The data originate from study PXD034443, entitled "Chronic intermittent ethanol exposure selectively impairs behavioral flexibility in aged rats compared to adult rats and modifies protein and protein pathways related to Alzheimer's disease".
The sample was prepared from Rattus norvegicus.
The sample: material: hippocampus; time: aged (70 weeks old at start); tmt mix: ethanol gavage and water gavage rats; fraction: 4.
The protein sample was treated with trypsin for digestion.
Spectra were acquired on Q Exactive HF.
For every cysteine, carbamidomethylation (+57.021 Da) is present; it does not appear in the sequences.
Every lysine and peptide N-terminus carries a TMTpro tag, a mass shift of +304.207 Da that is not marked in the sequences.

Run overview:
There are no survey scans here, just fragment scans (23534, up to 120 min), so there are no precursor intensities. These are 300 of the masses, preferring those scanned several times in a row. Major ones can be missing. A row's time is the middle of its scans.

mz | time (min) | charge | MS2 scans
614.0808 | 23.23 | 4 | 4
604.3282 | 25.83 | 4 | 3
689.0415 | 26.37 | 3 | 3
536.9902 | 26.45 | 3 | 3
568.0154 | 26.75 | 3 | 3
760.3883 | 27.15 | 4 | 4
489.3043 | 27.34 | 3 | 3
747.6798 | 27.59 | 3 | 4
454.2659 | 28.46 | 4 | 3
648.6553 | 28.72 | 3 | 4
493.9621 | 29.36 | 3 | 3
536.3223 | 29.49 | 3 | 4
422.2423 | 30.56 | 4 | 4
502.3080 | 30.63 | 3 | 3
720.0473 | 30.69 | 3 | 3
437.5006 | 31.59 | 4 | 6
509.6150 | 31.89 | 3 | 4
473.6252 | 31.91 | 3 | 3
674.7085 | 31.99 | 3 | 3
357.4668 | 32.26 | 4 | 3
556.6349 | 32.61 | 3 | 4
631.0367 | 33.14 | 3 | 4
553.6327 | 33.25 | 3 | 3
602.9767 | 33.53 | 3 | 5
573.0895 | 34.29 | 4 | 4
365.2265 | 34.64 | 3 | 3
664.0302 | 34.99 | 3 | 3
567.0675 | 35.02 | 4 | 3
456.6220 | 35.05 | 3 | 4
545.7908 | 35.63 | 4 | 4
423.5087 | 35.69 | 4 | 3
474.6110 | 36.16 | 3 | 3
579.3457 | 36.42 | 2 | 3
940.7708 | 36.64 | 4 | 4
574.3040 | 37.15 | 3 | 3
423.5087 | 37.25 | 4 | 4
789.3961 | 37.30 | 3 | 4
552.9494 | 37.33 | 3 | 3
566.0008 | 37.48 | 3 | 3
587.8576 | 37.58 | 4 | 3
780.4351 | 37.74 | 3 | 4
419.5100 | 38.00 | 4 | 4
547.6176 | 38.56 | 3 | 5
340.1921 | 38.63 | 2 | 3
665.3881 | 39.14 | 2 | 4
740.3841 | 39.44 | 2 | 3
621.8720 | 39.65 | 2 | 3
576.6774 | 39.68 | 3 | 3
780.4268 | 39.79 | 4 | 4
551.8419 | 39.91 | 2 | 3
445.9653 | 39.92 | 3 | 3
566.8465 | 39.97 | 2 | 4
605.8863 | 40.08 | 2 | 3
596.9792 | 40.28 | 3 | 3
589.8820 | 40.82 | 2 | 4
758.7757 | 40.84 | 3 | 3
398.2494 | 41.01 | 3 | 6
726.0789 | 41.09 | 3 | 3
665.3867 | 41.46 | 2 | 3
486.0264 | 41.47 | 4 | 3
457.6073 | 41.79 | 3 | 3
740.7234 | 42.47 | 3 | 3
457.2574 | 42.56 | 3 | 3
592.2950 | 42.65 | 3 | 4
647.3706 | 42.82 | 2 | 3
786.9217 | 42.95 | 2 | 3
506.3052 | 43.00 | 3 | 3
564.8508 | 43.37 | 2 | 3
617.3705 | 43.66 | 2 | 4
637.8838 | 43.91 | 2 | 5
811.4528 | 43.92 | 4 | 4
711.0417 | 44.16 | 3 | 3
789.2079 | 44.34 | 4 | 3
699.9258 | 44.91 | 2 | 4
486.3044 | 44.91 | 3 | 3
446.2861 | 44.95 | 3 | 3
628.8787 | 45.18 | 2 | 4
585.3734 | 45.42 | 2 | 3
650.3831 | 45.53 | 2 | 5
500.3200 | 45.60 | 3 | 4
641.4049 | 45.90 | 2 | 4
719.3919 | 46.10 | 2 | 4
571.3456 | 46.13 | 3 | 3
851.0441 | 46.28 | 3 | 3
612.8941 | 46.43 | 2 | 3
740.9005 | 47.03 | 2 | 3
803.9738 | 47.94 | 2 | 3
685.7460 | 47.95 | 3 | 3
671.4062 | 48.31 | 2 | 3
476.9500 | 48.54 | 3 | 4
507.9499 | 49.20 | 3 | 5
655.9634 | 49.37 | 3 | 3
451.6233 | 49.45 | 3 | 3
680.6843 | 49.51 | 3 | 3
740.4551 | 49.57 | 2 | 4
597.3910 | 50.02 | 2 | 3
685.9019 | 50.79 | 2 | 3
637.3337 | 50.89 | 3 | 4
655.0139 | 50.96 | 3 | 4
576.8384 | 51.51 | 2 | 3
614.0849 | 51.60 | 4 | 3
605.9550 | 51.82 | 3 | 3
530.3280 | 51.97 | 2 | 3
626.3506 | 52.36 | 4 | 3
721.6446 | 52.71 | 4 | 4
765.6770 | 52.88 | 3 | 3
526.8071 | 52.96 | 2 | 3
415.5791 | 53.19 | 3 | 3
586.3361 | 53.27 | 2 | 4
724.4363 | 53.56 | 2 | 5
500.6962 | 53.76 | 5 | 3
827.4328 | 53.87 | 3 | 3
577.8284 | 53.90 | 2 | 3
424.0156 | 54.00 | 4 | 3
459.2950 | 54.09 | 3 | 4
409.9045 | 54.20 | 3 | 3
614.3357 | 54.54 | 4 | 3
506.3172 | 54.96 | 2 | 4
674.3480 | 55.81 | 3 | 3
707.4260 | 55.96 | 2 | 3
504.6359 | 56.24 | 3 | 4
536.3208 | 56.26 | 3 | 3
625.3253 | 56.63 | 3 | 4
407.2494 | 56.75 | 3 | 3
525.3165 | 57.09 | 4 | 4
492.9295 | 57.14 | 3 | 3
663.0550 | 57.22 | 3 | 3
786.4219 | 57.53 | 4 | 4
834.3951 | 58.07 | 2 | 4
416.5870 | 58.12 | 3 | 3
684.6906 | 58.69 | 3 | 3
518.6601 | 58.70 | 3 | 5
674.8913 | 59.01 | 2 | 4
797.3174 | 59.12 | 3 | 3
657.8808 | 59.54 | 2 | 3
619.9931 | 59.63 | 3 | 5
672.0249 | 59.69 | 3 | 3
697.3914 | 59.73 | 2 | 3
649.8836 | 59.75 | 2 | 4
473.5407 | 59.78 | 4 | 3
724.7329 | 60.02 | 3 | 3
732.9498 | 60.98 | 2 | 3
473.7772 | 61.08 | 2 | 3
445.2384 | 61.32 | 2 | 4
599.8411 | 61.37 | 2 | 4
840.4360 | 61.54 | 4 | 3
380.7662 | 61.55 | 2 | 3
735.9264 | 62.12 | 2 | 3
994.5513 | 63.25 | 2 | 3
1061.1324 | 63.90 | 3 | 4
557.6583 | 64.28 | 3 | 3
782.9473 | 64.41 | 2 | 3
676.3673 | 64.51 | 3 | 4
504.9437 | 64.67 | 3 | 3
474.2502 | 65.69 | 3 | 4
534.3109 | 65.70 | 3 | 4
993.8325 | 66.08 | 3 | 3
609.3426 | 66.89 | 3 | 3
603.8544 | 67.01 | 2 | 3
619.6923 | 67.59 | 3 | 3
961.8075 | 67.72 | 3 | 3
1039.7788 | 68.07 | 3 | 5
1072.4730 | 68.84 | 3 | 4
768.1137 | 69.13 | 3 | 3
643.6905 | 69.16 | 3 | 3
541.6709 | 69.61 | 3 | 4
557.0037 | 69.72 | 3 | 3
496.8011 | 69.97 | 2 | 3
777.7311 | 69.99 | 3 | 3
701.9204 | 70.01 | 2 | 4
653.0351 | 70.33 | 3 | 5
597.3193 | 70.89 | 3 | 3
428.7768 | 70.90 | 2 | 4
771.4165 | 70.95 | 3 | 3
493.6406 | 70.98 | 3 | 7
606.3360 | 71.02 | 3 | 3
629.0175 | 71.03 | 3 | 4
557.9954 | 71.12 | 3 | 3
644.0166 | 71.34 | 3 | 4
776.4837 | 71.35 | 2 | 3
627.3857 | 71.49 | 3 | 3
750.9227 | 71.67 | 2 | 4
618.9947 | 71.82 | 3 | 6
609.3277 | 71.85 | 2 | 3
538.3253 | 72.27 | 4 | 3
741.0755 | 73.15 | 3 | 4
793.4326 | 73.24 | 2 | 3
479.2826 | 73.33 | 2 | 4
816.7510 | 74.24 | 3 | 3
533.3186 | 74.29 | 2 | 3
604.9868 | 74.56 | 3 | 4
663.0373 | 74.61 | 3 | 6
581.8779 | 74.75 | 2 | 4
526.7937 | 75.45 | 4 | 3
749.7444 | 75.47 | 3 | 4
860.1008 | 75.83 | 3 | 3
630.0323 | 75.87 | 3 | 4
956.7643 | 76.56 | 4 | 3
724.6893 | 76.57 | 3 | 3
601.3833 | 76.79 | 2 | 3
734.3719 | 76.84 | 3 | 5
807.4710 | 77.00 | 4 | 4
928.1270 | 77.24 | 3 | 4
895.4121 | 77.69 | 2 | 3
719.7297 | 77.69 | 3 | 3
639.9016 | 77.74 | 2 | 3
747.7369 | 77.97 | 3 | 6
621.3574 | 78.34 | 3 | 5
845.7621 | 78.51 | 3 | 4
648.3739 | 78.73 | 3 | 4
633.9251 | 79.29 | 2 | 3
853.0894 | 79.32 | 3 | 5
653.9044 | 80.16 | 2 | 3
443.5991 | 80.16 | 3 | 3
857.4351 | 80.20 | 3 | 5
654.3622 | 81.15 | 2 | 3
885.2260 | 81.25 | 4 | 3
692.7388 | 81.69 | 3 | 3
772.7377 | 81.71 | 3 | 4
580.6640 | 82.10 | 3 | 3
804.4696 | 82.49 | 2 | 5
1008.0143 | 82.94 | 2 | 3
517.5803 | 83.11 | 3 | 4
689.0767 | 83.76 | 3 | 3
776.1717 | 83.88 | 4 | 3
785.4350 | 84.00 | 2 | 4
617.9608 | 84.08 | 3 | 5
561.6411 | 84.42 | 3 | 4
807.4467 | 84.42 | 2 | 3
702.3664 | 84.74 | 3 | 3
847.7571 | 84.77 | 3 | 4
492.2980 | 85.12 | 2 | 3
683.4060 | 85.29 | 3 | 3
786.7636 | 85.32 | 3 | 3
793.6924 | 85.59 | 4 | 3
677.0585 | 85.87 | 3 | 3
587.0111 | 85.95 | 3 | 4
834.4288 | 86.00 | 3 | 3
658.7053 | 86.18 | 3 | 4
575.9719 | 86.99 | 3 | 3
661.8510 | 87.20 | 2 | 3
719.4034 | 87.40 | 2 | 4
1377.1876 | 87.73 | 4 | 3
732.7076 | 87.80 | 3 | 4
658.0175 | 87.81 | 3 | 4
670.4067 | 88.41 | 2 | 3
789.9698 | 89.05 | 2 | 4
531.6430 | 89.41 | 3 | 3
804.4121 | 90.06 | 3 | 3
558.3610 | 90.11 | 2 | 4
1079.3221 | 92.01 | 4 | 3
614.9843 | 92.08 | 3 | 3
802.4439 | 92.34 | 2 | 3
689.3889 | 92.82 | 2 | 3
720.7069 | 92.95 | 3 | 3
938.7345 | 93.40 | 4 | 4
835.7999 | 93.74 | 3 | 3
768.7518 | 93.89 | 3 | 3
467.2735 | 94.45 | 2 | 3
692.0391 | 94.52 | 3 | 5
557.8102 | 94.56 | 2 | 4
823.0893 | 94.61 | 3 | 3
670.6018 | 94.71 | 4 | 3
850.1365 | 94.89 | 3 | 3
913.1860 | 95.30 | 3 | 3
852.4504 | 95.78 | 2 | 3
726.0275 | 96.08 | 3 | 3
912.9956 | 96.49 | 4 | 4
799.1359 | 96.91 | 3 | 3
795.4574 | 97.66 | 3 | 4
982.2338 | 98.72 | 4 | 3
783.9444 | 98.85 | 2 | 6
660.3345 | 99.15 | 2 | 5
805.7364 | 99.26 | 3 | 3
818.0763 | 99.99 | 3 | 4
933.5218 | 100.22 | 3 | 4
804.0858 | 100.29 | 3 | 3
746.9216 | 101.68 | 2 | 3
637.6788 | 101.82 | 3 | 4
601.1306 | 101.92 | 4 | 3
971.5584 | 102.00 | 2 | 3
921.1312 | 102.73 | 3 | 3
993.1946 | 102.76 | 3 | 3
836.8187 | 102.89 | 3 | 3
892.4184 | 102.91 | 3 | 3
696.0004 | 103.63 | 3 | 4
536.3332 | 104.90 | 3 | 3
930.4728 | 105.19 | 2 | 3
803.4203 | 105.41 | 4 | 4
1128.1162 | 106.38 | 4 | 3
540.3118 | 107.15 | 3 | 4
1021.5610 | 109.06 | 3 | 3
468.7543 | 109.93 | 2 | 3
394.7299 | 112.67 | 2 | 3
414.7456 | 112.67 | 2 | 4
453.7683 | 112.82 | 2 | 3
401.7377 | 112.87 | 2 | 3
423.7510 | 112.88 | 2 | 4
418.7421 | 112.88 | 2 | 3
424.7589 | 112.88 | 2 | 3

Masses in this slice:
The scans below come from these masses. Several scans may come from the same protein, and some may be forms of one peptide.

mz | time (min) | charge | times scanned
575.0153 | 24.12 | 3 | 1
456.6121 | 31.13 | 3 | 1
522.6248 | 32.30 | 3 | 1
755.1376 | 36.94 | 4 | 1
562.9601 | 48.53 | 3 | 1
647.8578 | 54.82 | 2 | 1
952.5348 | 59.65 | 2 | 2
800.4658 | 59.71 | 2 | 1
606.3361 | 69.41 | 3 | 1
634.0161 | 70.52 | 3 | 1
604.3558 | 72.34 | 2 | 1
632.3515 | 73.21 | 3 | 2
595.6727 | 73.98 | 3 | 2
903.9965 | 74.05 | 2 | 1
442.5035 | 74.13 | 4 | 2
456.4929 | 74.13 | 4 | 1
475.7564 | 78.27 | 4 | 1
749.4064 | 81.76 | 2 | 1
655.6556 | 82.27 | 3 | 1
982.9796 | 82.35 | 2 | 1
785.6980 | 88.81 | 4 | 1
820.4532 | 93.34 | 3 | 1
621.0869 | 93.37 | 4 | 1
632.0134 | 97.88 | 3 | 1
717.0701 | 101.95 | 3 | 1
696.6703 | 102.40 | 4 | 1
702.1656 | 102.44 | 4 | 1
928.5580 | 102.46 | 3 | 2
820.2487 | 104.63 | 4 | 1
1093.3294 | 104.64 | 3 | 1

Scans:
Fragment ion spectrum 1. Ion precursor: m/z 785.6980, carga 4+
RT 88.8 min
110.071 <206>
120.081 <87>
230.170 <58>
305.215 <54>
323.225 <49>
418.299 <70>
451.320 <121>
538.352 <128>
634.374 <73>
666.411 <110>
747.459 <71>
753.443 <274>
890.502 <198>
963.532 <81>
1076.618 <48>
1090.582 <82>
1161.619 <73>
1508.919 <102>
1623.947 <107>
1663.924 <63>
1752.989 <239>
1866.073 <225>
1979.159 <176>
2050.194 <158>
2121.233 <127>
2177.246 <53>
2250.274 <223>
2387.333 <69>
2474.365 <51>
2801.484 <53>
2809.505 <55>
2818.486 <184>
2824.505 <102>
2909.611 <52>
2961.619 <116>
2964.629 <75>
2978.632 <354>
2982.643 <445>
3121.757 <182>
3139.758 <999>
Assignment: LSEITDLKDELLAAEHSQSK [99%]
Labelled peaks: 451.320: y(1), 538.352: y(2), 666.411: y(3), 753.443: y(4), 890.502: y(5), 1090.582: y(7), 1161.619: y(8), 2177.246: y(14), 418.299: b(1), 634.374: b(3), 747.459: b(4), 963.532: b(6), 1076.618: b(7), 1508.919: b(8), 1623.947: b(9), 1752.989: b(10), 1866.073: b(11), 1979.159: b(12), 2050.194: b(13), 2121.233: b(14), 2250.274: b(15), 2387.333: b(16), 2474.365: b(17), 3139.758: precursor, 110.071: immonium H, 305.215: tag ion

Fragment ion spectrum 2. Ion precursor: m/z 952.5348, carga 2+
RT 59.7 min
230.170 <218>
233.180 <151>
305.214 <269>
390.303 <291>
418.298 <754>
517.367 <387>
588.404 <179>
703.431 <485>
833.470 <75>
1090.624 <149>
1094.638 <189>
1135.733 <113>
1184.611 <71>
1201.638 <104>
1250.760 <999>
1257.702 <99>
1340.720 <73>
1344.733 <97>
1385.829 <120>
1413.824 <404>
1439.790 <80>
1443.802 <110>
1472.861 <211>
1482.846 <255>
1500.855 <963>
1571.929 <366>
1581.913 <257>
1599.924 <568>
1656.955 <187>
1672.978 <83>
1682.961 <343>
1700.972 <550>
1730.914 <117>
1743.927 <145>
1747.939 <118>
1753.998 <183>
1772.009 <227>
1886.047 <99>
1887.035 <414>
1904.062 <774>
Assignment: IVADKDYSVTAN [99%]
Labelled peaks: 1201.638: y(8), 418.298: b(1), 517.367: b(2), 588.404: b(3), 703.431: b(4), 1135.733: b(5), 1250.760: b(6), 1413.824: b(7), 1500.855: b(8), 1599.924: b(9), 1700.972: b(10), 1772.009: b(11), 1184.611: y(8)-17, 1482.846: b(8)-18, 1581.913: b(9)-18, 1682.961: b(10)-18, 1753.998: b(11)-18, 390.303: a(1), 1385.829: a(7), 1472.861: a(8), 1571.929: a(9), 1672.978: a(10), 1904.062: precursor, 305.214: tag ion

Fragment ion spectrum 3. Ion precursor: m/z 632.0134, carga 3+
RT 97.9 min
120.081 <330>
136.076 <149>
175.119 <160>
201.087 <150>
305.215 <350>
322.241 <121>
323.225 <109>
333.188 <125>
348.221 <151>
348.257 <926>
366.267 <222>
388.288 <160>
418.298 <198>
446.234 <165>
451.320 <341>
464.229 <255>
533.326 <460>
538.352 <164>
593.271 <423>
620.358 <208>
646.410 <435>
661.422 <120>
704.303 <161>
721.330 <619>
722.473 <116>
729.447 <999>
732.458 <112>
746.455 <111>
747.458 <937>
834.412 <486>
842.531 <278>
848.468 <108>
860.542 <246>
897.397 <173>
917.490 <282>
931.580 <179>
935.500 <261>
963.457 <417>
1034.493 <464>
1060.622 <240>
Assignment: LDLTLAELQEMASR [99%]
Labelled peaks: 175.119: y(1), 333.188: y(3), 464.229: y(4), 593.271: y(5), 721.330: y(6), 834.412: y(7), 963.457: y(8), 1034.493: y(9), 418.298: b(1), 533.326: b(2), 646.410: b(3), 747.458: b(4), 860.542: b(5), 931.580: b(6), 1060.622: b(7), 704.303: y(6)-17, 729.447: b(4)-18, 842.531: b(5)-18, 201.087: internal-AE, 305.215: tag ion

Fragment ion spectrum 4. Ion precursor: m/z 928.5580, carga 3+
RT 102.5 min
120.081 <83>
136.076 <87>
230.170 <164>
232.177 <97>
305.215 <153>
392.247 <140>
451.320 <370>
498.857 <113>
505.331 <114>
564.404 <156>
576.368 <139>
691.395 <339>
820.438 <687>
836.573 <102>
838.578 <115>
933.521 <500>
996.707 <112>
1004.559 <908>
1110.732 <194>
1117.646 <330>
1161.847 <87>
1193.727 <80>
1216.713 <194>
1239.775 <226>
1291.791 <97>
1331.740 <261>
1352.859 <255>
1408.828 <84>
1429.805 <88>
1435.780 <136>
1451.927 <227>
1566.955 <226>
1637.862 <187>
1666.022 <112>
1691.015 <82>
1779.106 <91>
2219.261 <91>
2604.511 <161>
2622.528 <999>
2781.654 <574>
Assignment: SLADELALVDVLEDKLK [99%]
Labelled peaks: 451.320: y(1), 564.404: y(2), 996.707: y(3), 498.857: y(3)^2+, 392.247: b(1), 505.331: b(2), 576.368: b(3), 691.395: b(4), 820.438: b(5), 933.521: b(6), 1004.559: b(7), 1117.646: b(8), 1216.713: b(9), 1331.740: b(10), 305.215: tag ion

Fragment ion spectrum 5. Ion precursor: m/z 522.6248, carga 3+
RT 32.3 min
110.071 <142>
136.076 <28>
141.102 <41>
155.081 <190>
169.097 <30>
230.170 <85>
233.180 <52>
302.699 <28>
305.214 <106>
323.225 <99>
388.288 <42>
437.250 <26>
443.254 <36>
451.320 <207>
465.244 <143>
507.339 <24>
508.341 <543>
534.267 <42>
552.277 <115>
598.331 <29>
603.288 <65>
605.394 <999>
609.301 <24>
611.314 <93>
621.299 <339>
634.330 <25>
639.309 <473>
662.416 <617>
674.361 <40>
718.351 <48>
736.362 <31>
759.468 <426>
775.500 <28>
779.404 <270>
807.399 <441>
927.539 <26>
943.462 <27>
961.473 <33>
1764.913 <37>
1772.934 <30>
Assignment: CSSPAPGPGK [99%]
Labelled peaks: 451.320: y(1), 508.341: y(2), 605.394: y(3), 662.416: y(4), 759.468: y(5), 465.244: b(1), 552.277: b(2), 639.309: b(3), 736.362: b(4), 807.399: b(5), 961.473: b(7), 534.267: b(2)-18, 621.299: b(3)-18, 718.351: b(4)-18, 943.462: b(7)-18, 437.250: a(1), 611.314: a(3), 779.404: a(5), 141.102: internal-PA-28, 155.081: internal-PG, 169.097: internal-PA, 305.214: tag ion

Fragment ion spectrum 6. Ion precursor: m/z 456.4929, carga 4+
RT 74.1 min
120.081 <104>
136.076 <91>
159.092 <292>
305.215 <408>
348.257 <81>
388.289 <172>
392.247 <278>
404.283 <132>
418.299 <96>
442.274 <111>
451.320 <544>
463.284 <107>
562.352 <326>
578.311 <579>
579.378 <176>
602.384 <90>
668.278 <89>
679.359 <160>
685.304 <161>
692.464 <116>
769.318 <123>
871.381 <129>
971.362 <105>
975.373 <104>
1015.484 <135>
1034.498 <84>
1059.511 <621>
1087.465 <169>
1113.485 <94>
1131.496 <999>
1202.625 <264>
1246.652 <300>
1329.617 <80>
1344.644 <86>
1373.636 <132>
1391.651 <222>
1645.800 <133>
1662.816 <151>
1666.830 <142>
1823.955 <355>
Assignment: SADTLWDIQK + a calcium ion in place of two protons (+37.947 Da) (site open) [90%]
Labelled peaks: 451.320: y(1), 579.378: y(2), 692.464: y(3), 392.247: b(1), 463.284: b(2), 578.311: b(3), 679.359: b(4), 1131.496: b(7), 562.352: y(2)-17, 1113.485: b(7)-18, 159.092: immonium W, 305.215: tag ion

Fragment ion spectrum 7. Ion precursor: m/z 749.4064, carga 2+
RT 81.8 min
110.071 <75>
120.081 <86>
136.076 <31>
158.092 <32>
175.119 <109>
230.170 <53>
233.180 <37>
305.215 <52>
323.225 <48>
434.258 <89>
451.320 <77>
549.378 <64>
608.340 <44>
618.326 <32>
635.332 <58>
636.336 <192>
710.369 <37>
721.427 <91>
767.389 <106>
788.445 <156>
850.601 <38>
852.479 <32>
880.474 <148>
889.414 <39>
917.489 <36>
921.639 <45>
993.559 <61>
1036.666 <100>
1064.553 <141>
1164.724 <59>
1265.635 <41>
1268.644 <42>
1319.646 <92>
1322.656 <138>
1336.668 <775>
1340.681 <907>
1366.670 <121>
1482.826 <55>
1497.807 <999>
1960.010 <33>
Assignment: EFEGLLAQMR [99%]
Labelled peaks: 175.119: y(1), 788.445: y(7), 917.489: y(8), 1064.553: y(9), 434.258: b(1), 710.369: b(3), 767.389: b(4), 880.474: b(5), 993.559: b(6), 158.092: y(1)-17, 852.479: a(5), 1497.807: precursor, 120.081: immonium F, 305.215: tag ion

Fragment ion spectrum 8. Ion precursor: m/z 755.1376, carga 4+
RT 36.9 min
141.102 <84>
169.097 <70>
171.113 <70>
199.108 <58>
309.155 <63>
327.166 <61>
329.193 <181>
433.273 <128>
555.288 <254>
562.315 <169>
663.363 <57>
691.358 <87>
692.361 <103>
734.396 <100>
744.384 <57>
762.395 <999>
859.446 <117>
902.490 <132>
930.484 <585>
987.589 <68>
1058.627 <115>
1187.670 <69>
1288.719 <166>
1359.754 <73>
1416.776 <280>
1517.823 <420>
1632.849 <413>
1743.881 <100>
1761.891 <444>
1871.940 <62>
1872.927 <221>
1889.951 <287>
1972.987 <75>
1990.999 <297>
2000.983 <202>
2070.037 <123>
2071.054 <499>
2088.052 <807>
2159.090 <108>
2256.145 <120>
Assignment: QEEAPAPTQEDTGATEAKPEPGR [99%]
Labelled peaks: 329.193: y(3), 555.288: y(5), 987.589: y(6), 1058.627: y(7), 1187.670: y(8), 1288.719: y(9), 1359.754: y(10), 1416.776: y(11), 1517.823: y(12), 1632.849: y(13), 1761.891: y(14), 1889.951: y(15), 1990.999: y(16), 2088.052: y(17), 2159.090: y(18), 2256.145: y(19), 433.273: b(1), 562.315: b(2), 691.358: b(3), 762.395: b(4), 859.446: b(5), 930.484: b(6), 1743.881: y(14)-18, 1871.940: y(15)-18, 1872.927: y(15)-17, 1972.987: y(16)-18, 2070.037: y(17)-18, 744.384: b(4)-18, 663.363: a(3), 734.396: a(4), 902.490: a(6), 141.102: internal-AP-28, 169.097: internal-AP, 171.113: internal-PT-28, 199.108: internal-PT, 309.155: internal-PTQ-18, 327.166: internal-PTQ

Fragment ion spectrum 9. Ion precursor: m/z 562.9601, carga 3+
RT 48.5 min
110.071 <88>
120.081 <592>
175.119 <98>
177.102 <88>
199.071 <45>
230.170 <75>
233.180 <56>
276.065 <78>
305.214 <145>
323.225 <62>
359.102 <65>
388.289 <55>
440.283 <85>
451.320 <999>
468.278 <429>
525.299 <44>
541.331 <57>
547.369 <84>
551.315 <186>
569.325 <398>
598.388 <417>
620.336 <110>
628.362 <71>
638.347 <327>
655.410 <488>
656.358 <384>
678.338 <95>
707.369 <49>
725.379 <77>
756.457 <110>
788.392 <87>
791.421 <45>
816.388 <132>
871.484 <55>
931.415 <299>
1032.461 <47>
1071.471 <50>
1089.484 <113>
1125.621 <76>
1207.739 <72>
Assignment: YTSCDTGFK [99%]
Labelled peaks: 451.320: y(1), 598.388: y(2), 655.410: y(3), 756.457: y(4), 871.484: y(5), 468.278: b(1), 569.325: b(2), 656.358: b(3), 816.388: b(4), 931.415: b(5), 1032.461: b(6), 1089.484: b(7), 551.315: b(2)-18, 638.347: b(3)-18, 1071.471: b(7)-18, 440.283: a(1), 541.331: a(2), 628.362: a(3), 788.392: a(4), 276.065: internal-CD, 120.081: immonium F, 305.214: tag ion

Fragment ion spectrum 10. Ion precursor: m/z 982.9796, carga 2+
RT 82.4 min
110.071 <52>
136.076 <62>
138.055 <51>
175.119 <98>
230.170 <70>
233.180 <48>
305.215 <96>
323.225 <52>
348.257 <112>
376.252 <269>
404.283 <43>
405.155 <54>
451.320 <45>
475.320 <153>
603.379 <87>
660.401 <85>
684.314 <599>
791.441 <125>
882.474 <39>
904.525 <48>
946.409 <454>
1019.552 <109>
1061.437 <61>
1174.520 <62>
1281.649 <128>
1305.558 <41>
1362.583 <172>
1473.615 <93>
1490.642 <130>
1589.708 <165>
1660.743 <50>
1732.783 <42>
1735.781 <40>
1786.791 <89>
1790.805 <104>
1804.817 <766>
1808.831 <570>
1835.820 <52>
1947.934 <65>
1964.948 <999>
Assignment: AVQGMLDFDYVCSR [99%]
Labelled peaks: 175.119: y(1), 684.314: y(5), 946.409: y(7), 1061.437: y(8), 1174.520: y(9), 1305.558: y(10), 1362.583: y(11), 1490.642: y(12), 1589.708: y(13), 376.252: b(1), 475.320: b(2), 603.379: b(3), 660.401: b(4), 791.441: b(5), 904.525: b(6), 1019.552: b(7), 1281.649: b(9), 405.155: y(3)-17, 1473.615: y(12)-17, 348.257: a(1), 1964.948: precursor, 136.076: immonium Y, 305.215: tag ion

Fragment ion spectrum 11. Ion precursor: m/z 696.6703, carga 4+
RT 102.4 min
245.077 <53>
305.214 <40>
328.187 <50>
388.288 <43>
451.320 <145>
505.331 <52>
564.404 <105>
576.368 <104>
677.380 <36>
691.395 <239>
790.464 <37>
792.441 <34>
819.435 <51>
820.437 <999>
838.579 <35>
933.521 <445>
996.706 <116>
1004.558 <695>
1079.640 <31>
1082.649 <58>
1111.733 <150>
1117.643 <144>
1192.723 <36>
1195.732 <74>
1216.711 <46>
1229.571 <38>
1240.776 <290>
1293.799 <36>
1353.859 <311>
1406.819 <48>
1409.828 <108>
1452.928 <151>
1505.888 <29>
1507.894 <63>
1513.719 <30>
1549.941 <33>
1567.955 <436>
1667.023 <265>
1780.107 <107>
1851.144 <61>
Same neutral mass as scan 4, at another charge and at about the same time. Shared peaks include scan 4's b(5), b(6), b(7), b(8), b(9), y(1), y(2) and y(3).
Assignment: SLADELALVDVLEDKLK [99%]
Labelled peaks: 451.320: y(1), 564.404: y(2), 996.706: y(3), 1111.733: y(4), 1240.776: y(5), 1353.859: y(6), 1452.928: y(7), 1567.955: y(8), 1667.023: y(9), 1780.107: y(10), 1851.144: y(11), 505.331: b(2), 576.368: b(3), 691.395: b(4), 820.437: b(5), 933.521: b(6), 1004.558: b(7), 1117.643: b(8), 1216.711: b(9), 1549.941: y(8)-18, 792.441: a(5), 245.077: internal-DE, 328.187: internal-LVD, 677.380: internal-EDK, 790.464: internal-LEDK, 305.214: tag ion

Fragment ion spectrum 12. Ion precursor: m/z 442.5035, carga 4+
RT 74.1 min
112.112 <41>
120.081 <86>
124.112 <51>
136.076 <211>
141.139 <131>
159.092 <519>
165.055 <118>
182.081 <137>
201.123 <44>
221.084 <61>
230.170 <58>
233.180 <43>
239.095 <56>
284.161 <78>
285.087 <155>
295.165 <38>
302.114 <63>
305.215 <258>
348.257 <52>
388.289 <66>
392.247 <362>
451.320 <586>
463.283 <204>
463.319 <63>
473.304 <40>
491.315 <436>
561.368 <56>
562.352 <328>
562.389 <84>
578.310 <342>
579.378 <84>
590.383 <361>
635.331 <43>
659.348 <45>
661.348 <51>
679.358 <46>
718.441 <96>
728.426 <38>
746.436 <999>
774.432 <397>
Against scan 6, this peptide measures about 55.96 Da lighter. The peaks in common include that scan's b(1), b(2), b(3), b(4), y(1) and y(2).
Assignment: SADTLWD(-h2o)IQK [65%]; alternatively SADT(-h2o)LWDIQK [15%]
Too few site-determining ions to place the modification firmly.
Labelled peaks, assuming the first: 451.320: y(1), 579.378: y(2), 392.247: b(1), 463.283: b(2), 578.310: b(3), 679.358: b(4), 561.368: y(2)-18, 562.352: y(2)-17, 661.348: b(4)-18, 774.432: b(5)-18, 159.092: immonium W, 305.215: tag ion

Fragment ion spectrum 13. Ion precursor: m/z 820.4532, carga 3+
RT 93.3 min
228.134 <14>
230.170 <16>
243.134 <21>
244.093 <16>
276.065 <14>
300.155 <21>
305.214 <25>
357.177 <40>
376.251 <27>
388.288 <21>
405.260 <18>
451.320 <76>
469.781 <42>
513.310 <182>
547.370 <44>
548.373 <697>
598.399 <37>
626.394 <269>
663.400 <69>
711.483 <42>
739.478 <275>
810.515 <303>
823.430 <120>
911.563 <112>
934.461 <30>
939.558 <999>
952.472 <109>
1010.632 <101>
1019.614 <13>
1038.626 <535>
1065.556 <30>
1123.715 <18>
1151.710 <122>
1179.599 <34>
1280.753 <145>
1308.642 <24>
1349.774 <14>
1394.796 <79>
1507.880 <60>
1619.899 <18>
Assignment: AHLLAEVIENLECDPK [99%]
Labelled peaks: 451.320: y(1), 548.373: y(2), 663.400: y(3), 823.430: y(4), 952.472: y(5), 1065.556: y(6), 1179.599: y(7), 1308.642: y(8), 376.251: b(1), 513.310: b(2), 626.394: b(3), 739.478: b(4), 810.515: b(5), 939.558: b(6), 1038.626: b(7), 1151.710: b(8), 1280.753: b(9), 1394.796: b(10), 1507.880: b(11), 934.461: y(5)-18, 1619.899: b(12)-17, 598.399: a(3), 711.483: a(4), 911.563: a(6), 1010.632: a(7), 1123.715: a(8), 228.134: internal-NL, 243.134: internal-IE, 244.093: internal-EN, 276.065: internal-CD, 300.155: internal-AEV, 357.177: internal-IEN, 305.214: tag ion

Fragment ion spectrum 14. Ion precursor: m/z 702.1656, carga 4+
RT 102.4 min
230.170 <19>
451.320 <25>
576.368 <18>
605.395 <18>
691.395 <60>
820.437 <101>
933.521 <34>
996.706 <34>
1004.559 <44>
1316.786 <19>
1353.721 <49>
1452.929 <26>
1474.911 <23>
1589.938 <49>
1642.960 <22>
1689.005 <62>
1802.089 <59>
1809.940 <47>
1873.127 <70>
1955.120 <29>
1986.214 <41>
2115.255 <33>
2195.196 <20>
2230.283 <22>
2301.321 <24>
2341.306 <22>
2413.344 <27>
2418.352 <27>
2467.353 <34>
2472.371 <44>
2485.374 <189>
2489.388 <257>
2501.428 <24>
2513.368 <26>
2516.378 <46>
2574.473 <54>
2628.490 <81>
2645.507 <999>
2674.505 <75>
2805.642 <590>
Compared with scan 4, this peptide measures about 21.98 Da heavier. The peaks in common include scan 4's b(3), b(4), b(5), b(6), b(7), y(1) and y(3). Shifted by that mass: scan 4's b(10) to 1353.721.
Assignment: SLADELALVDVLEDKLK with a sodium ion in place of a proton (+21.982 Da); the site is not settled [90%]
Labelled peaks: 451.320: y(1), 996.706: y(3), 1452.929: y(7), 1589.938: y(8), 1689.005: y(9), 1802.089: y(10), 1873.127: y(11), 1986.214: y(12), 2115.255: y(13), 2230.283: y(14), 2301.321: y(15), 576.368: b(3), 691.395: b(4), 820.437: b(5), 933.521: b(6), 1004.559: b(7), 1353.721: b(10), 1809.940: b(14), 2805.642: precursor

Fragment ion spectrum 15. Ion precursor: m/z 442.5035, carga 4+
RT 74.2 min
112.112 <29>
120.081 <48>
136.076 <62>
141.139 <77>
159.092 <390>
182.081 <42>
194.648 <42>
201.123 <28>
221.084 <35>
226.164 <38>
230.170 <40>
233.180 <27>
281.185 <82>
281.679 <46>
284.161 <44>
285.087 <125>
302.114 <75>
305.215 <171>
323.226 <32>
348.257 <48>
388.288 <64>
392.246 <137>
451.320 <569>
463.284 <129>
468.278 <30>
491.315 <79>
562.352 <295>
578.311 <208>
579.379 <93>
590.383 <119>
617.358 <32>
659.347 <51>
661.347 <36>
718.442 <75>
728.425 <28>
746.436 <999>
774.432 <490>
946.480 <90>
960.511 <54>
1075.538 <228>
Relative to scan 6, the neutral mass is about 55.96 Da lighter. The peaks in common include that scan's b(1), b(2), b(3), y(1) and y(2). Moved by the same mass: that scan's b(7) to 1075.538.
Assignment: SADT(-h2o)LWDIQK [80%]
Labelled peaks: 451.320: y(1), 226.164: y(1)^2+, 579.379: y(2), 392.246: b(1), 463.284: b(2), 578.311: b(3), 661.347: b(4), 774.432: b(5), 960.511: b(6), 1075.538: b(7), 562.352: y(2)-17, 281.679: y(2)-17^2+, 746.436: a(5), 302.114: internal-WD, 159.092: immonium W, 305.215: tag ion

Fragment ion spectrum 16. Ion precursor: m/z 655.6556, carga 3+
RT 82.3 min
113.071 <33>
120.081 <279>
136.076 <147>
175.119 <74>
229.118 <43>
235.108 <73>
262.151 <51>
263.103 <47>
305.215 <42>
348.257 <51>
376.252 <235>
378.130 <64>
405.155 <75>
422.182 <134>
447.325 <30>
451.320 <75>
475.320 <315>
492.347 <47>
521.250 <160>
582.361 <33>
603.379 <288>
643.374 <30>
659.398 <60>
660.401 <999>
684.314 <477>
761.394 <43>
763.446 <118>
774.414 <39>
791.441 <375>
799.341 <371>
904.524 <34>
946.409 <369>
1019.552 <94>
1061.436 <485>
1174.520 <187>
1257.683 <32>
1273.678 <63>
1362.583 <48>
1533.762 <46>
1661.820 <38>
The same neutral mass as scan 10, in a different charge state and at about the same time. Shared peaks include scan 10's b(6), b(7), y(1), y(5), y(7), y(8), y(9) and y(11).
Assignment: AVQGMLDFDYVCSR [99%]
Labelled peaks: 175.119: y(1), 262.151: y(2), 422.182: y(3), 521.250: y(4), 684.314: y(5), 799.341: y(6), 946.409: y(7), 1061.436: y(8), 1174.520: y(9), 1362.583: y(11), 376.252: b(1), 475.320: b(2), 603.379: b(3), 660.401: b(4), 791.441: b(5), 904.524: b(6), 1019.552: b(7), 405.155: y(3)-17, 643.374: b(4)-17, 774.414: b(5)-17, 348.257: a(1), 447.325: a(2), 763.446: a(5), 229.118: internal-LD, 235.108: internal-DF-28, 263.103: internal-DF, 378.130: internal-DFD, 120.081: immonium F, 136.076: immonium Y, 305.215: tag ion

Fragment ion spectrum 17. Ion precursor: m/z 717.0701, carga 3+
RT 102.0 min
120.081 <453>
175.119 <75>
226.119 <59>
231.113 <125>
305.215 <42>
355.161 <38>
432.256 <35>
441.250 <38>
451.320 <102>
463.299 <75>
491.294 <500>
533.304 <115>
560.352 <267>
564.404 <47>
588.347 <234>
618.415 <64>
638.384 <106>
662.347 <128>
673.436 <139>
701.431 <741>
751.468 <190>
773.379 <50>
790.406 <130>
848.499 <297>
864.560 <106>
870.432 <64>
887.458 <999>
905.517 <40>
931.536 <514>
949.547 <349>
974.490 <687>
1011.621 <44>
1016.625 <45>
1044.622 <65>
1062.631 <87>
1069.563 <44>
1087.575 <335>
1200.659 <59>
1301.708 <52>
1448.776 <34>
Assignment: WPIFTLLSPQETGSIR [99%]
Labelled peaks: 175.119: y(1), 432.256: y(4), 533.304: y(5), 662.347: y(6), 790.406: y(7), 887.458: y(8), 974.490: y(9), 1087.575: y(10), 1200.659: y(11), 1301.708: y(12), 1448.776: y(13), 491.294: b(1), 588.347: b(2), 701.431: b(3), 848.499: b(4), 949.547: b(5), 1062.631: b(6), 773.379: y(7)-17, 870.432: y(8)-17, 1069.563: y(10)-18, 931.536: b(5)-18, 1044.622: b(6)-18, 463.299: a(1), 560.352: a(2), 673.436: a(3), 226.119: internal-PQ, 355.161: internal-PQE, 120.081: immonium F, 305.215: tag ion

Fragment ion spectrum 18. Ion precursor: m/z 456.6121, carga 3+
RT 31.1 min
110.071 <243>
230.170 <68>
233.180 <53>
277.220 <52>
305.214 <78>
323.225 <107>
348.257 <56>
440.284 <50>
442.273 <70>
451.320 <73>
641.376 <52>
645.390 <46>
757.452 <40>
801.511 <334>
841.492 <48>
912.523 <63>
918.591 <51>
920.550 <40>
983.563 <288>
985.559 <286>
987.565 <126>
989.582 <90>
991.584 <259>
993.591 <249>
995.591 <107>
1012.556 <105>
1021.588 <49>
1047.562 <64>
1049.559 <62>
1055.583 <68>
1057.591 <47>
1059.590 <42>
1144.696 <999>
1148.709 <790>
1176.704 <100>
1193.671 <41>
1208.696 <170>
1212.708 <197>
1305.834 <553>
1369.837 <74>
Assignment: not identified

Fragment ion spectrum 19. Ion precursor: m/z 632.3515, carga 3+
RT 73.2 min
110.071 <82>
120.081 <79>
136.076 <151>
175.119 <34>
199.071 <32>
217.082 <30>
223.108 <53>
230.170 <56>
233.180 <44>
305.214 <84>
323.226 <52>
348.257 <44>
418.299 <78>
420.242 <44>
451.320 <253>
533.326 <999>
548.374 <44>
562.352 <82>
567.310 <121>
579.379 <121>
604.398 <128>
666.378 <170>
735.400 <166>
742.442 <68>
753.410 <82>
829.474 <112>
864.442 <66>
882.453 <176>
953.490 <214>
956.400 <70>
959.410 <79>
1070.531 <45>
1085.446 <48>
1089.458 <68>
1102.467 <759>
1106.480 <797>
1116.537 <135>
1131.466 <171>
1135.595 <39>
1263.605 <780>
Assignment: DFVSEAISYQK [99%]
Labelled peaks: 451.320: y(1), 579.379: y(2), 742.442: y(3), 829.474: y(4), 420.242: b(1), 567.310: b(2), 666.378: b(3), 753.410: b(4), 882.453: b(5), 953.490: b(6), 562.352: y(2)-17, 735.400: b(4)-18, 864.442: b(5)-18, 1135.595: b(8)-18, 120.081: immonium F, 136.076: immonium Y, 305.214: tag ion

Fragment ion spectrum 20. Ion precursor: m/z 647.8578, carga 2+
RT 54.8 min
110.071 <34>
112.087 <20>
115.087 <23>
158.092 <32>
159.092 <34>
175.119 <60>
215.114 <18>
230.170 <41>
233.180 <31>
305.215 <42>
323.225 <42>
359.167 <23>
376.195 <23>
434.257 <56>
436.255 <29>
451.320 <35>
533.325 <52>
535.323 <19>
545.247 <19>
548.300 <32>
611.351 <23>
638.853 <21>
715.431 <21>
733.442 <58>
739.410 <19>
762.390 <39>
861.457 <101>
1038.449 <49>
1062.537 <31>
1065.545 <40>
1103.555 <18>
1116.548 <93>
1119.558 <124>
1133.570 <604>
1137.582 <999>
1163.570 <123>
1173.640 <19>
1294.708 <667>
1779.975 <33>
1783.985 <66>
Assignment: EVISWGSGR [90%]
Labelled peaks: 175.119: y(1), 376.195: y(4), 762.390: y(7), 861.457: y(8), 434.257: b(1), 533.325: b(2), 733.442: b(4), 158.092: y(1)-17, 215.114: y(2)-17, 359.167: y(4)-17, 545.247: y(5)-17, 715.431: b(4)-18, 638.853: precursor-18^2+, 1294.708: precursor, 112.087: immonium R-17, 159.092: immonium W, 305.215: tag ion

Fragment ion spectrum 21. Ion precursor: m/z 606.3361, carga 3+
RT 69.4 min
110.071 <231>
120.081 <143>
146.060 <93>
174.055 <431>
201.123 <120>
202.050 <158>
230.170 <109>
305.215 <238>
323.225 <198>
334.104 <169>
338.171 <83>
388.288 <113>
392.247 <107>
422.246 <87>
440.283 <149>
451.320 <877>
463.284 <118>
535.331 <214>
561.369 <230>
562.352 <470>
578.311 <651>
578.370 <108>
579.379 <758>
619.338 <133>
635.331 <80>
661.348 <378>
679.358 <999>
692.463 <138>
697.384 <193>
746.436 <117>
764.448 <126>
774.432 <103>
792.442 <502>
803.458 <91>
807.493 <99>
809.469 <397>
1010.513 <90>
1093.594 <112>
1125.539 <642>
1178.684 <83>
Against scan 6, the neutral mass is about 5.96 Da lighter. Recurring here: scan 6's b(1), b(2), b(3), b(4), y(1), y(2) and y(3). Moved by the same mass: scan 6's b(7) to 1125.539.
Assignment: SADTLW(diox)DIQK [90%]
Labelled peaks: 451.320: y(1), 579.379: y(2), 692.463: y(3), 807.493: y(4), 392.247: b(1), 463.284: b(2), 578.311: b(3), 679.358: b(4), 792.442: b(5), 1010.513: b(6), 1125.539: b(7), 561.369: y(2)-18, 562.352: y(2)-17, 661.348: b(4)-18, 774.432: b(5)-18, 764.448: a(5), 334.104: internal-W(diox)D, 305.215: tag ion

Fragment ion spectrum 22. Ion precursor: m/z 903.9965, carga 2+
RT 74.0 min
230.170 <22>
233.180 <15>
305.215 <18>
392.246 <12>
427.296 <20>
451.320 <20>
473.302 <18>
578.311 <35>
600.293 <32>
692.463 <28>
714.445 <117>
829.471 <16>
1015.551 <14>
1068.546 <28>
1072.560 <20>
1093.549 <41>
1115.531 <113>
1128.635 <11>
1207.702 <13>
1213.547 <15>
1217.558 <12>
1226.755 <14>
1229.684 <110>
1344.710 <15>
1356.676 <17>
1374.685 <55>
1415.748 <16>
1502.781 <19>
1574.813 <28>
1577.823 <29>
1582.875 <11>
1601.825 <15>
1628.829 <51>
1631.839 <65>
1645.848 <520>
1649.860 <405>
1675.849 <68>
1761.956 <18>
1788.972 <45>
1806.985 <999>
Assignment: SADTLWDIQK + a sodium ion in place of a proton (+21.982 Da) (site open) [40%]
Labelled peaks: 451.320: y(1), 692.463: y(3), 829.471: y(4), 1015.551: y(5), 1128.635: y(6), 1229.684: y(7), 1344.710: y(8), 1415.748: y(9), 392.246: b(1), 578.311: b(3), 1115.531: b(7), 1356.676: b(9), 1806.985: precursor, 305.215: tag ion

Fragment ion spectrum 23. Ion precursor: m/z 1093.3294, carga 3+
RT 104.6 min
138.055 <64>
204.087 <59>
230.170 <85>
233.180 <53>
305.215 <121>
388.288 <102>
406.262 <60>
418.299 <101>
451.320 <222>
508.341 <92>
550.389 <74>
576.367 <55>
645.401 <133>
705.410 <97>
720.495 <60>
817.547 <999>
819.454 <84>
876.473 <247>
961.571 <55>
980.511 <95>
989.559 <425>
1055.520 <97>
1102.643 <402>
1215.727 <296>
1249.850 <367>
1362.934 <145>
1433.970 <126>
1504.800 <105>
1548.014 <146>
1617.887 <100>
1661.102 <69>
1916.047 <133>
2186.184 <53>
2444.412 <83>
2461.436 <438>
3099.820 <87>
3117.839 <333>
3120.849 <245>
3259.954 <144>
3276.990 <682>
Assignment: TGLENGILLCELLNAIKPGLVK [99%]
Labelled peaks: 451.320: y(1), 550.389: y(2), 720.495: y(4), 817.547: y(5), 1249.850: y(6), 1362.934: y(7), 1433.970: y(8), 1548.014: y(9), 1661.102: y(10), 406.262: b(1), 576.367: b(3), 705.410: b(4), 819.454: b(5), 876.473: b(6), 989.559: b(7), 1102.643: b(8), 1215.727: b(9), 1504.800: b(11), 1617.887: b(12), 1916.047: b(15), 2461.436: b(17), 2444.412: b(17)-17, 305.215: tag ion

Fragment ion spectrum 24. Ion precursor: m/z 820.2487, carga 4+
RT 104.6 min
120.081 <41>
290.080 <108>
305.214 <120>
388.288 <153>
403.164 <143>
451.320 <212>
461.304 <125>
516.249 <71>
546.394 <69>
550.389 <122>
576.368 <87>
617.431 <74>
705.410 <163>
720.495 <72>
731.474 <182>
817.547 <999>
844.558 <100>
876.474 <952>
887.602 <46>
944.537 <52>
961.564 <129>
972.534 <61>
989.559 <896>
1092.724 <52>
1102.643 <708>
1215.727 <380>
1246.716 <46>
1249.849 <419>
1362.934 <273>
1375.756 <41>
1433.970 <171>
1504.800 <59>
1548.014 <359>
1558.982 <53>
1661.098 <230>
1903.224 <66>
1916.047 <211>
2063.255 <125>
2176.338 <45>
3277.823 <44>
Same neutral mass as scan 23, at another charge and at about the same time. Recurring here: that scan's y(2), y(4), y(5), y(6), y(7), y(8), y(9) and y(10).
Assignment: TGLENGILLCELLNAIKPGLVK [99%]
Labelled peaks: 451.320: y(1), 550.389: y(2), 720.495: y(4), 817.547: y(5), 1249.849: y(6), 1362.934: y(7), 1433.970: y(8), 1548.014: y(9), 1661.098: y(10), 887.602: y(11)^2+, 1903.224: y(12), 2063.255: y(13), 2176.338: y(14), 576.368: b(3), 705.410: b(4), 876.474: b(6), 989.559: b(7), 1102.643: b(8), 1215.727: b(9), 1375.756: b(10), 1504.800: b(11), 1916.047: b(15), 972.534: b(7)-17, 961.564: a(7), 290.080: internal-CE, 403.164: internal-LCE, 516.249: internal-LLCE, 546.394: internal-IK, 617.431: internal-AIK, 731.474: internal-NAIK, 305.214: tag ion

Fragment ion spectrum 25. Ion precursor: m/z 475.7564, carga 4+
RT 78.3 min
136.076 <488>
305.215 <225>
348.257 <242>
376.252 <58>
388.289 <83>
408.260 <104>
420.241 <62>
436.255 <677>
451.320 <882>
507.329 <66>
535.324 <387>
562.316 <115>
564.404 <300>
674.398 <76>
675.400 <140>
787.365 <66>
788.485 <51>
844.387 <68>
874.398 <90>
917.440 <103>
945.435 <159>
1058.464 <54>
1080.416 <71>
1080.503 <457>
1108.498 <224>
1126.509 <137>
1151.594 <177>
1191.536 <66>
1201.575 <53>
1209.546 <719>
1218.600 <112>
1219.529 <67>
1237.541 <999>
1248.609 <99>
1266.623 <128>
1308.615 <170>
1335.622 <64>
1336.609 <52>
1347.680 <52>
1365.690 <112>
Assignment: MVVDSAYEVIK with a calcium ion in place of two protons (+37.947 Da) (unlocalised) [90%]
Labelled peaks: 451.320: y(1), 564.404: y(2), 1266.623: y(8), 1365.690: y(9), 436.255: b(1), 535.324: b(2), 787.365: b(4), 874.398: b(5), 945.435: b(6), 1108.498: b(7), 1237.541: b(8), 1336.609: b(9), 1248.609: y(8)-18, 1347.680: y(9)-18, 1219.529: b(8)-18, 408.260: a(1), 507.329: a(2), 917.440: a(6), 1080.503: a(7), 1209.546: a(8), 1308.615: a(9), 136.076: immonium Y, 305.215: tag ion

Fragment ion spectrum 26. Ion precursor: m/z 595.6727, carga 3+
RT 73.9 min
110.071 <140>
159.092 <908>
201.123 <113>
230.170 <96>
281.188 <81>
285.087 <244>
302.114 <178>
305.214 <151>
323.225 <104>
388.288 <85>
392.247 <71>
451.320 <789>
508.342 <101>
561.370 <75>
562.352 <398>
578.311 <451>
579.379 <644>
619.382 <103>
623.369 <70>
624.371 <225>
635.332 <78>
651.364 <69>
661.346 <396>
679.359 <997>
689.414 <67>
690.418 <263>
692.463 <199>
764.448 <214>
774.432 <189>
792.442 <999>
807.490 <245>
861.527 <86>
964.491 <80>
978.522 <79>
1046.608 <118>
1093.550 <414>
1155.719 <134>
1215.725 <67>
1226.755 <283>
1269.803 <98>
Against scan 21, this peptide measures about 31.99 Da lighter. Recurring here: scan 21's b(1), b(3), b(4), b(5), y(1), y(2), y(3) and y(4). Shifted by that mass: scan 21's b(6) to 978.522, b(7) to 1093.550.
Assignment: SADTLWDIQK [99%]
Labelled peaks: 451.320: y(1), 579.379: y(2), 692.463: y(3), 807.490: y(4), 392.247: b(1), 578.311: b(3), 679.359: b(4), 792.442: b(5), 978.522: b(6), 1093.550: b(7), 561.370: y(2)-18, 562.352: y(2)-17, 661.346: b(4)-18, 774.432: b(5)-18, 651.364: a(4), 764.448: a(5), 302.114: internal-WD, 159.092: immonium W, 305.214: tag ion

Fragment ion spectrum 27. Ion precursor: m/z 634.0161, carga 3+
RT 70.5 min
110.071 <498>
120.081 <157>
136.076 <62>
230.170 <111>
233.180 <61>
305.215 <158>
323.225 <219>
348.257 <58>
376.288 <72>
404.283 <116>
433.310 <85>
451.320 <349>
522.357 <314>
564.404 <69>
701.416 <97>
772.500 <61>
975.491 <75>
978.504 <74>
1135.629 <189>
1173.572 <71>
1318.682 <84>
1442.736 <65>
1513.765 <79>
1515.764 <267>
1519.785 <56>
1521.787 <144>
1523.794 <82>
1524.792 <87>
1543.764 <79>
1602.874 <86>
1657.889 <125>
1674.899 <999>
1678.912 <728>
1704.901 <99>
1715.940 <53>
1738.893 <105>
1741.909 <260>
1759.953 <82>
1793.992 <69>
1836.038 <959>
Assignment: M(ox)VVDSAYEVIK plus a sodium ion in place of a proton (+21.982 Da), site not determined [35%]
Labelled peaks: 451.320: y(1), 564.404: y(2), 1135.629: y(7), 433.310: y(1)-18, 701.416: b(4)-64, 1173.572: b(8)-64, 136.076: immonium Y, 305.215: tag ion

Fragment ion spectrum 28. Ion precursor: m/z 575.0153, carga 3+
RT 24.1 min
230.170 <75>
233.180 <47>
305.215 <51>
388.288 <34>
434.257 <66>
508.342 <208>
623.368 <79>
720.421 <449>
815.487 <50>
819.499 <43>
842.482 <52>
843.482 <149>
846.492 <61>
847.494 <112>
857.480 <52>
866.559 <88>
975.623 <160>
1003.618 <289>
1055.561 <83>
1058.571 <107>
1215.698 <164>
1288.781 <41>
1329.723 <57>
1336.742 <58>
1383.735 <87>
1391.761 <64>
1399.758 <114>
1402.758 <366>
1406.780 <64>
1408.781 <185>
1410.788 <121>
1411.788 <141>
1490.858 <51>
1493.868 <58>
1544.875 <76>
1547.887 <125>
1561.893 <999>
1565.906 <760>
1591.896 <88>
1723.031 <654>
Assignment: EKHPDGK [99%]
Labelled peaks: 508.342: y(2), 623.368: y(3), 720.421: y(4), 857.480: y(5), 434.257: b(1), 866.559: b(2), 1003.618: b(3), 1215.698: b(5), 975.623: a(3), 1723.031: precursor, 305.215: tag ion

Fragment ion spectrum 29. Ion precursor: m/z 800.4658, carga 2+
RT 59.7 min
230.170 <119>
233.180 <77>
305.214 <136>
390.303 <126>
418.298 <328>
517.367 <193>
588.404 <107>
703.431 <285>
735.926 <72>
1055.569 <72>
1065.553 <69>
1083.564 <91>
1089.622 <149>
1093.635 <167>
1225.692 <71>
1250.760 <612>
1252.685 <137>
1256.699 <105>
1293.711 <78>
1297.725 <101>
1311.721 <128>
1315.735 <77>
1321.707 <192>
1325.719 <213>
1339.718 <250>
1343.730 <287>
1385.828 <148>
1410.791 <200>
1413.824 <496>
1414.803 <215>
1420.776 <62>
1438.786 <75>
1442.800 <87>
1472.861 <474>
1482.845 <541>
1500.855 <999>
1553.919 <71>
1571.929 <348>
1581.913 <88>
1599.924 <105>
Assignment: LVDEWTTK [85%]
Labelled peaks: 1083.564: y(6), 418.298: b(1), 517.367: b(2), 1065.553: y(6)-18, 390.303: a(1), 1599.924: precursor, 305.214: tag ion

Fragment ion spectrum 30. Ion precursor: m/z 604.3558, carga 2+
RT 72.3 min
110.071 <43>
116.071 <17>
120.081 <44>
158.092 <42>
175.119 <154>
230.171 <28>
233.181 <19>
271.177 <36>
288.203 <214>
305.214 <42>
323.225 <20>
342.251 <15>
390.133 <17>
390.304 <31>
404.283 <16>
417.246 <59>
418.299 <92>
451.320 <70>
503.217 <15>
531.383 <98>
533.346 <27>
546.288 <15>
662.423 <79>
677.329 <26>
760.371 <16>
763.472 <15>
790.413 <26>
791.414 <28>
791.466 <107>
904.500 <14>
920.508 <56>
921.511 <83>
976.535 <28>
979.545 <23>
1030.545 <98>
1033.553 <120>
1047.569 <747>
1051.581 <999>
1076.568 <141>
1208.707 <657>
Assignment: ILMEEIR [60%]; alternatively LLMEELR [40%]
The sequence fits with Ile and with Leu.
Labelled peaks, assuming the first: 175.119: y(1), 288.203: y(2), 417.246: y(3), 546.288: y(4), 677.329: y(5), 790.413: y(6), 418.299: b(1), 531.383: b(2), 662.423: b(3), 791.466: b(4), 920.508: b(5), 158.092: y(1)-17, 271.177: y(2)-17, 390.304: a(1), 763.472: a(4), 390.133: internal-MEE, 503.217: internal-LMEE, 305.214: tag ion

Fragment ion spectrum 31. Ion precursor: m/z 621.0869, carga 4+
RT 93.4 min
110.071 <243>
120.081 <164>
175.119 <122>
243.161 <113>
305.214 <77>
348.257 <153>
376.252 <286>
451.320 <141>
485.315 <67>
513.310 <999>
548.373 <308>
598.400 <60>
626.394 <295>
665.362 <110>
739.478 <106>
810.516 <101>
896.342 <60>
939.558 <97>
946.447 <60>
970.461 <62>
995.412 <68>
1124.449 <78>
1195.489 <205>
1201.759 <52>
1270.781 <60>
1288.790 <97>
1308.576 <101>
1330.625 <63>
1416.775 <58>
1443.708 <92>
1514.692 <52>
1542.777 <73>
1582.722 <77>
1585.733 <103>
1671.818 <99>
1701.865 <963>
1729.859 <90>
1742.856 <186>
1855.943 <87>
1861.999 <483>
Compared with scan 13, the neutral mass is about 21.98 Da heavier. Recurring here: that scan's b(1), b(2), b(3), b(4), b(5), b(6), y(1) and y(2). Moved by the same mass: scan 13's b(10) to 1416.775, y(8) to 1330.625.
Assignment: AHLLAEVIENLECDPK with a sodium ion in place of a proton (+21.982 Da); the site is not settled [90%]
Labelled peaks: 451.320: y(1), 548.373: y(2), 1330.625: y(8), 1443.708: y(9), 1542.777: y(10), 1671.818: y(11), 1742.856: y(12), 1855.943: y(13), 376.252: b(1), 513.310: b(2), 626.394: b(3), 739.478: b(4), 810.516: b(5), 939.558: b(6), 1416.775: b(10), 348.257: a(1), 485.315: a(2), 598.400: a(3), 110.071: immonium H, 305.214: tag ion

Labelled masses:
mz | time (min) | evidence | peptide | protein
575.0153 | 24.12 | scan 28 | EKHPDGK | Acly
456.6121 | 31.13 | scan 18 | no label | -
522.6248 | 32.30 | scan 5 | CSSPAPGPGK | Setd3
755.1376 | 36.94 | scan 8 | QEEAPAPTQEDTGATEAKPEPGR | Wnk2
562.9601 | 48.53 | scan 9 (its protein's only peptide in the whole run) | YTSCDTGFK | Nt5c2 (rests on one peptide)
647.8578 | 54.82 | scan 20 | EVISWGSGR | Atxn2
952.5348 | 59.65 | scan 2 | IVADKDYSVTAN | Ldhb
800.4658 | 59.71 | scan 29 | LVDEWTTK | Wnk2
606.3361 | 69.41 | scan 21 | SADTLW(diox)DIQK | Ldhb
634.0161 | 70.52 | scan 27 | M(ox)VVDSAYEVIK with a sodium ion in place of a proton (+21.982 Da); the site is not settled (only a guess) | Ldhb, if the peptide is right
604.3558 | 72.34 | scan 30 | ILMEEIR (I or L uncertain) | Akt1 (or a close relative)
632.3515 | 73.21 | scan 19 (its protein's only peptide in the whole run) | DFVSEAISYQK | Nsun4 (rests on one peptide)
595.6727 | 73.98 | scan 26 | SADTLWDIQK | Ldhb
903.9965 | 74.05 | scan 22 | SADTLWDIQK plus a sodium ion in place of a proton (+21.982 Da), site not determined (only a guess) | Ldhb, if the peptide is right
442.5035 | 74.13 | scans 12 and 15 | SADT(-h2o)LWDIQK (uncertain) | Ldhb, if the peptide is right
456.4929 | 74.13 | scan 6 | SADTLWDIQK with a calcium ion in place of two protons (+37.947 Da); the site is not settled | Ldhb
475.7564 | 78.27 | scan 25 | MVVDSAYEVIK + a calcium ion in place of two protons (+37.947 Da) (site open) | Ldhb
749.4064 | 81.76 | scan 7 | EFEGLLAQMR | Limch1
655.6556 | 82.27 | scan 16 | AVQGMLDFDYVCSR | Acly
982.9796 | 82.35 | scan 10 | AVQGMLDFDYVCSR | Acly
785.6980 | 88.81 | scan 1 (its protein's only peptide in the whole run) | LSEITDLKDELLAAEHSQSK | Spta1 (rests on one peptide)
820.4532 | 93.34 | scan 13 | AHLLAEVIENLECDPK | Dcps
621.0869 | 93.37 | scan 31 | AHLLAEVIENLECDPK plus a sodium ion in place of a proton (+21.982 Da), site not determined | Dcps
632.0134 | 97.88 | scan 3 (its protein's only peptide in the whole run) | LDLTLAELQEMASR | Tp53bp2 (rests on one peptide)
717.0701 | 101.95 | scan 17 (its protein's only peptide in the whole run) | WPIFTLLSPQETGSIR | Rcbtb1 (rests on one peptide)
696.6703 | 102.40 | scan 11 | SLADELALVDVLEDKLK | Ldhb
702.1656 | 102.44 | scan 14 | SLADELALVDVLEDKLK and a sodium ion in place of a proton (+21.982 Da), position not fixed by the fragments | Ldhb
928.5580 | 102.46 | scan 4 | SLADELALVDVLEDKLK | Ldhb
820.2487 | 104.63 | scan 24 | TGLENGILLCELLNAIKPGLVK | Limch1
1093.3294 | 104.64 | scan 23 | TGLENGILLCELLNAIKPGLVK | Limch1

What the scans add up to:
- Scans 2, 4, 6, 11, 14, 21, 25 and 26: 4 peptides of L-lactate dehydrogenase B chain (Ldhb, P42123). These scans cover residues 44-60, 78-89, 234-244 and 320-329 of its 334 residues. Scans 12, 15, 22 and 27 may belong here too.
- Scans 7, 23 and 24: 2 peptides of LIM and calponin homology domains 1 (Limch1, A0A8I5XVC5). These scans cover residues 46-67 and 152-161 of its 1561 residues.
- Scans 8 and 29: 2 peptides of non-specific serine/threonine protein kinase (Wnk2, A0A0G2KAS8). These scans cover residues 145-167 and 2070-2077 of its 2153 residues.
- Scans 10, 16 and 28: 2 peptides of ATP-citrate synthase (Acly, P16638). These scans cover residues 330-336 and 507-520 of its 1100 residues.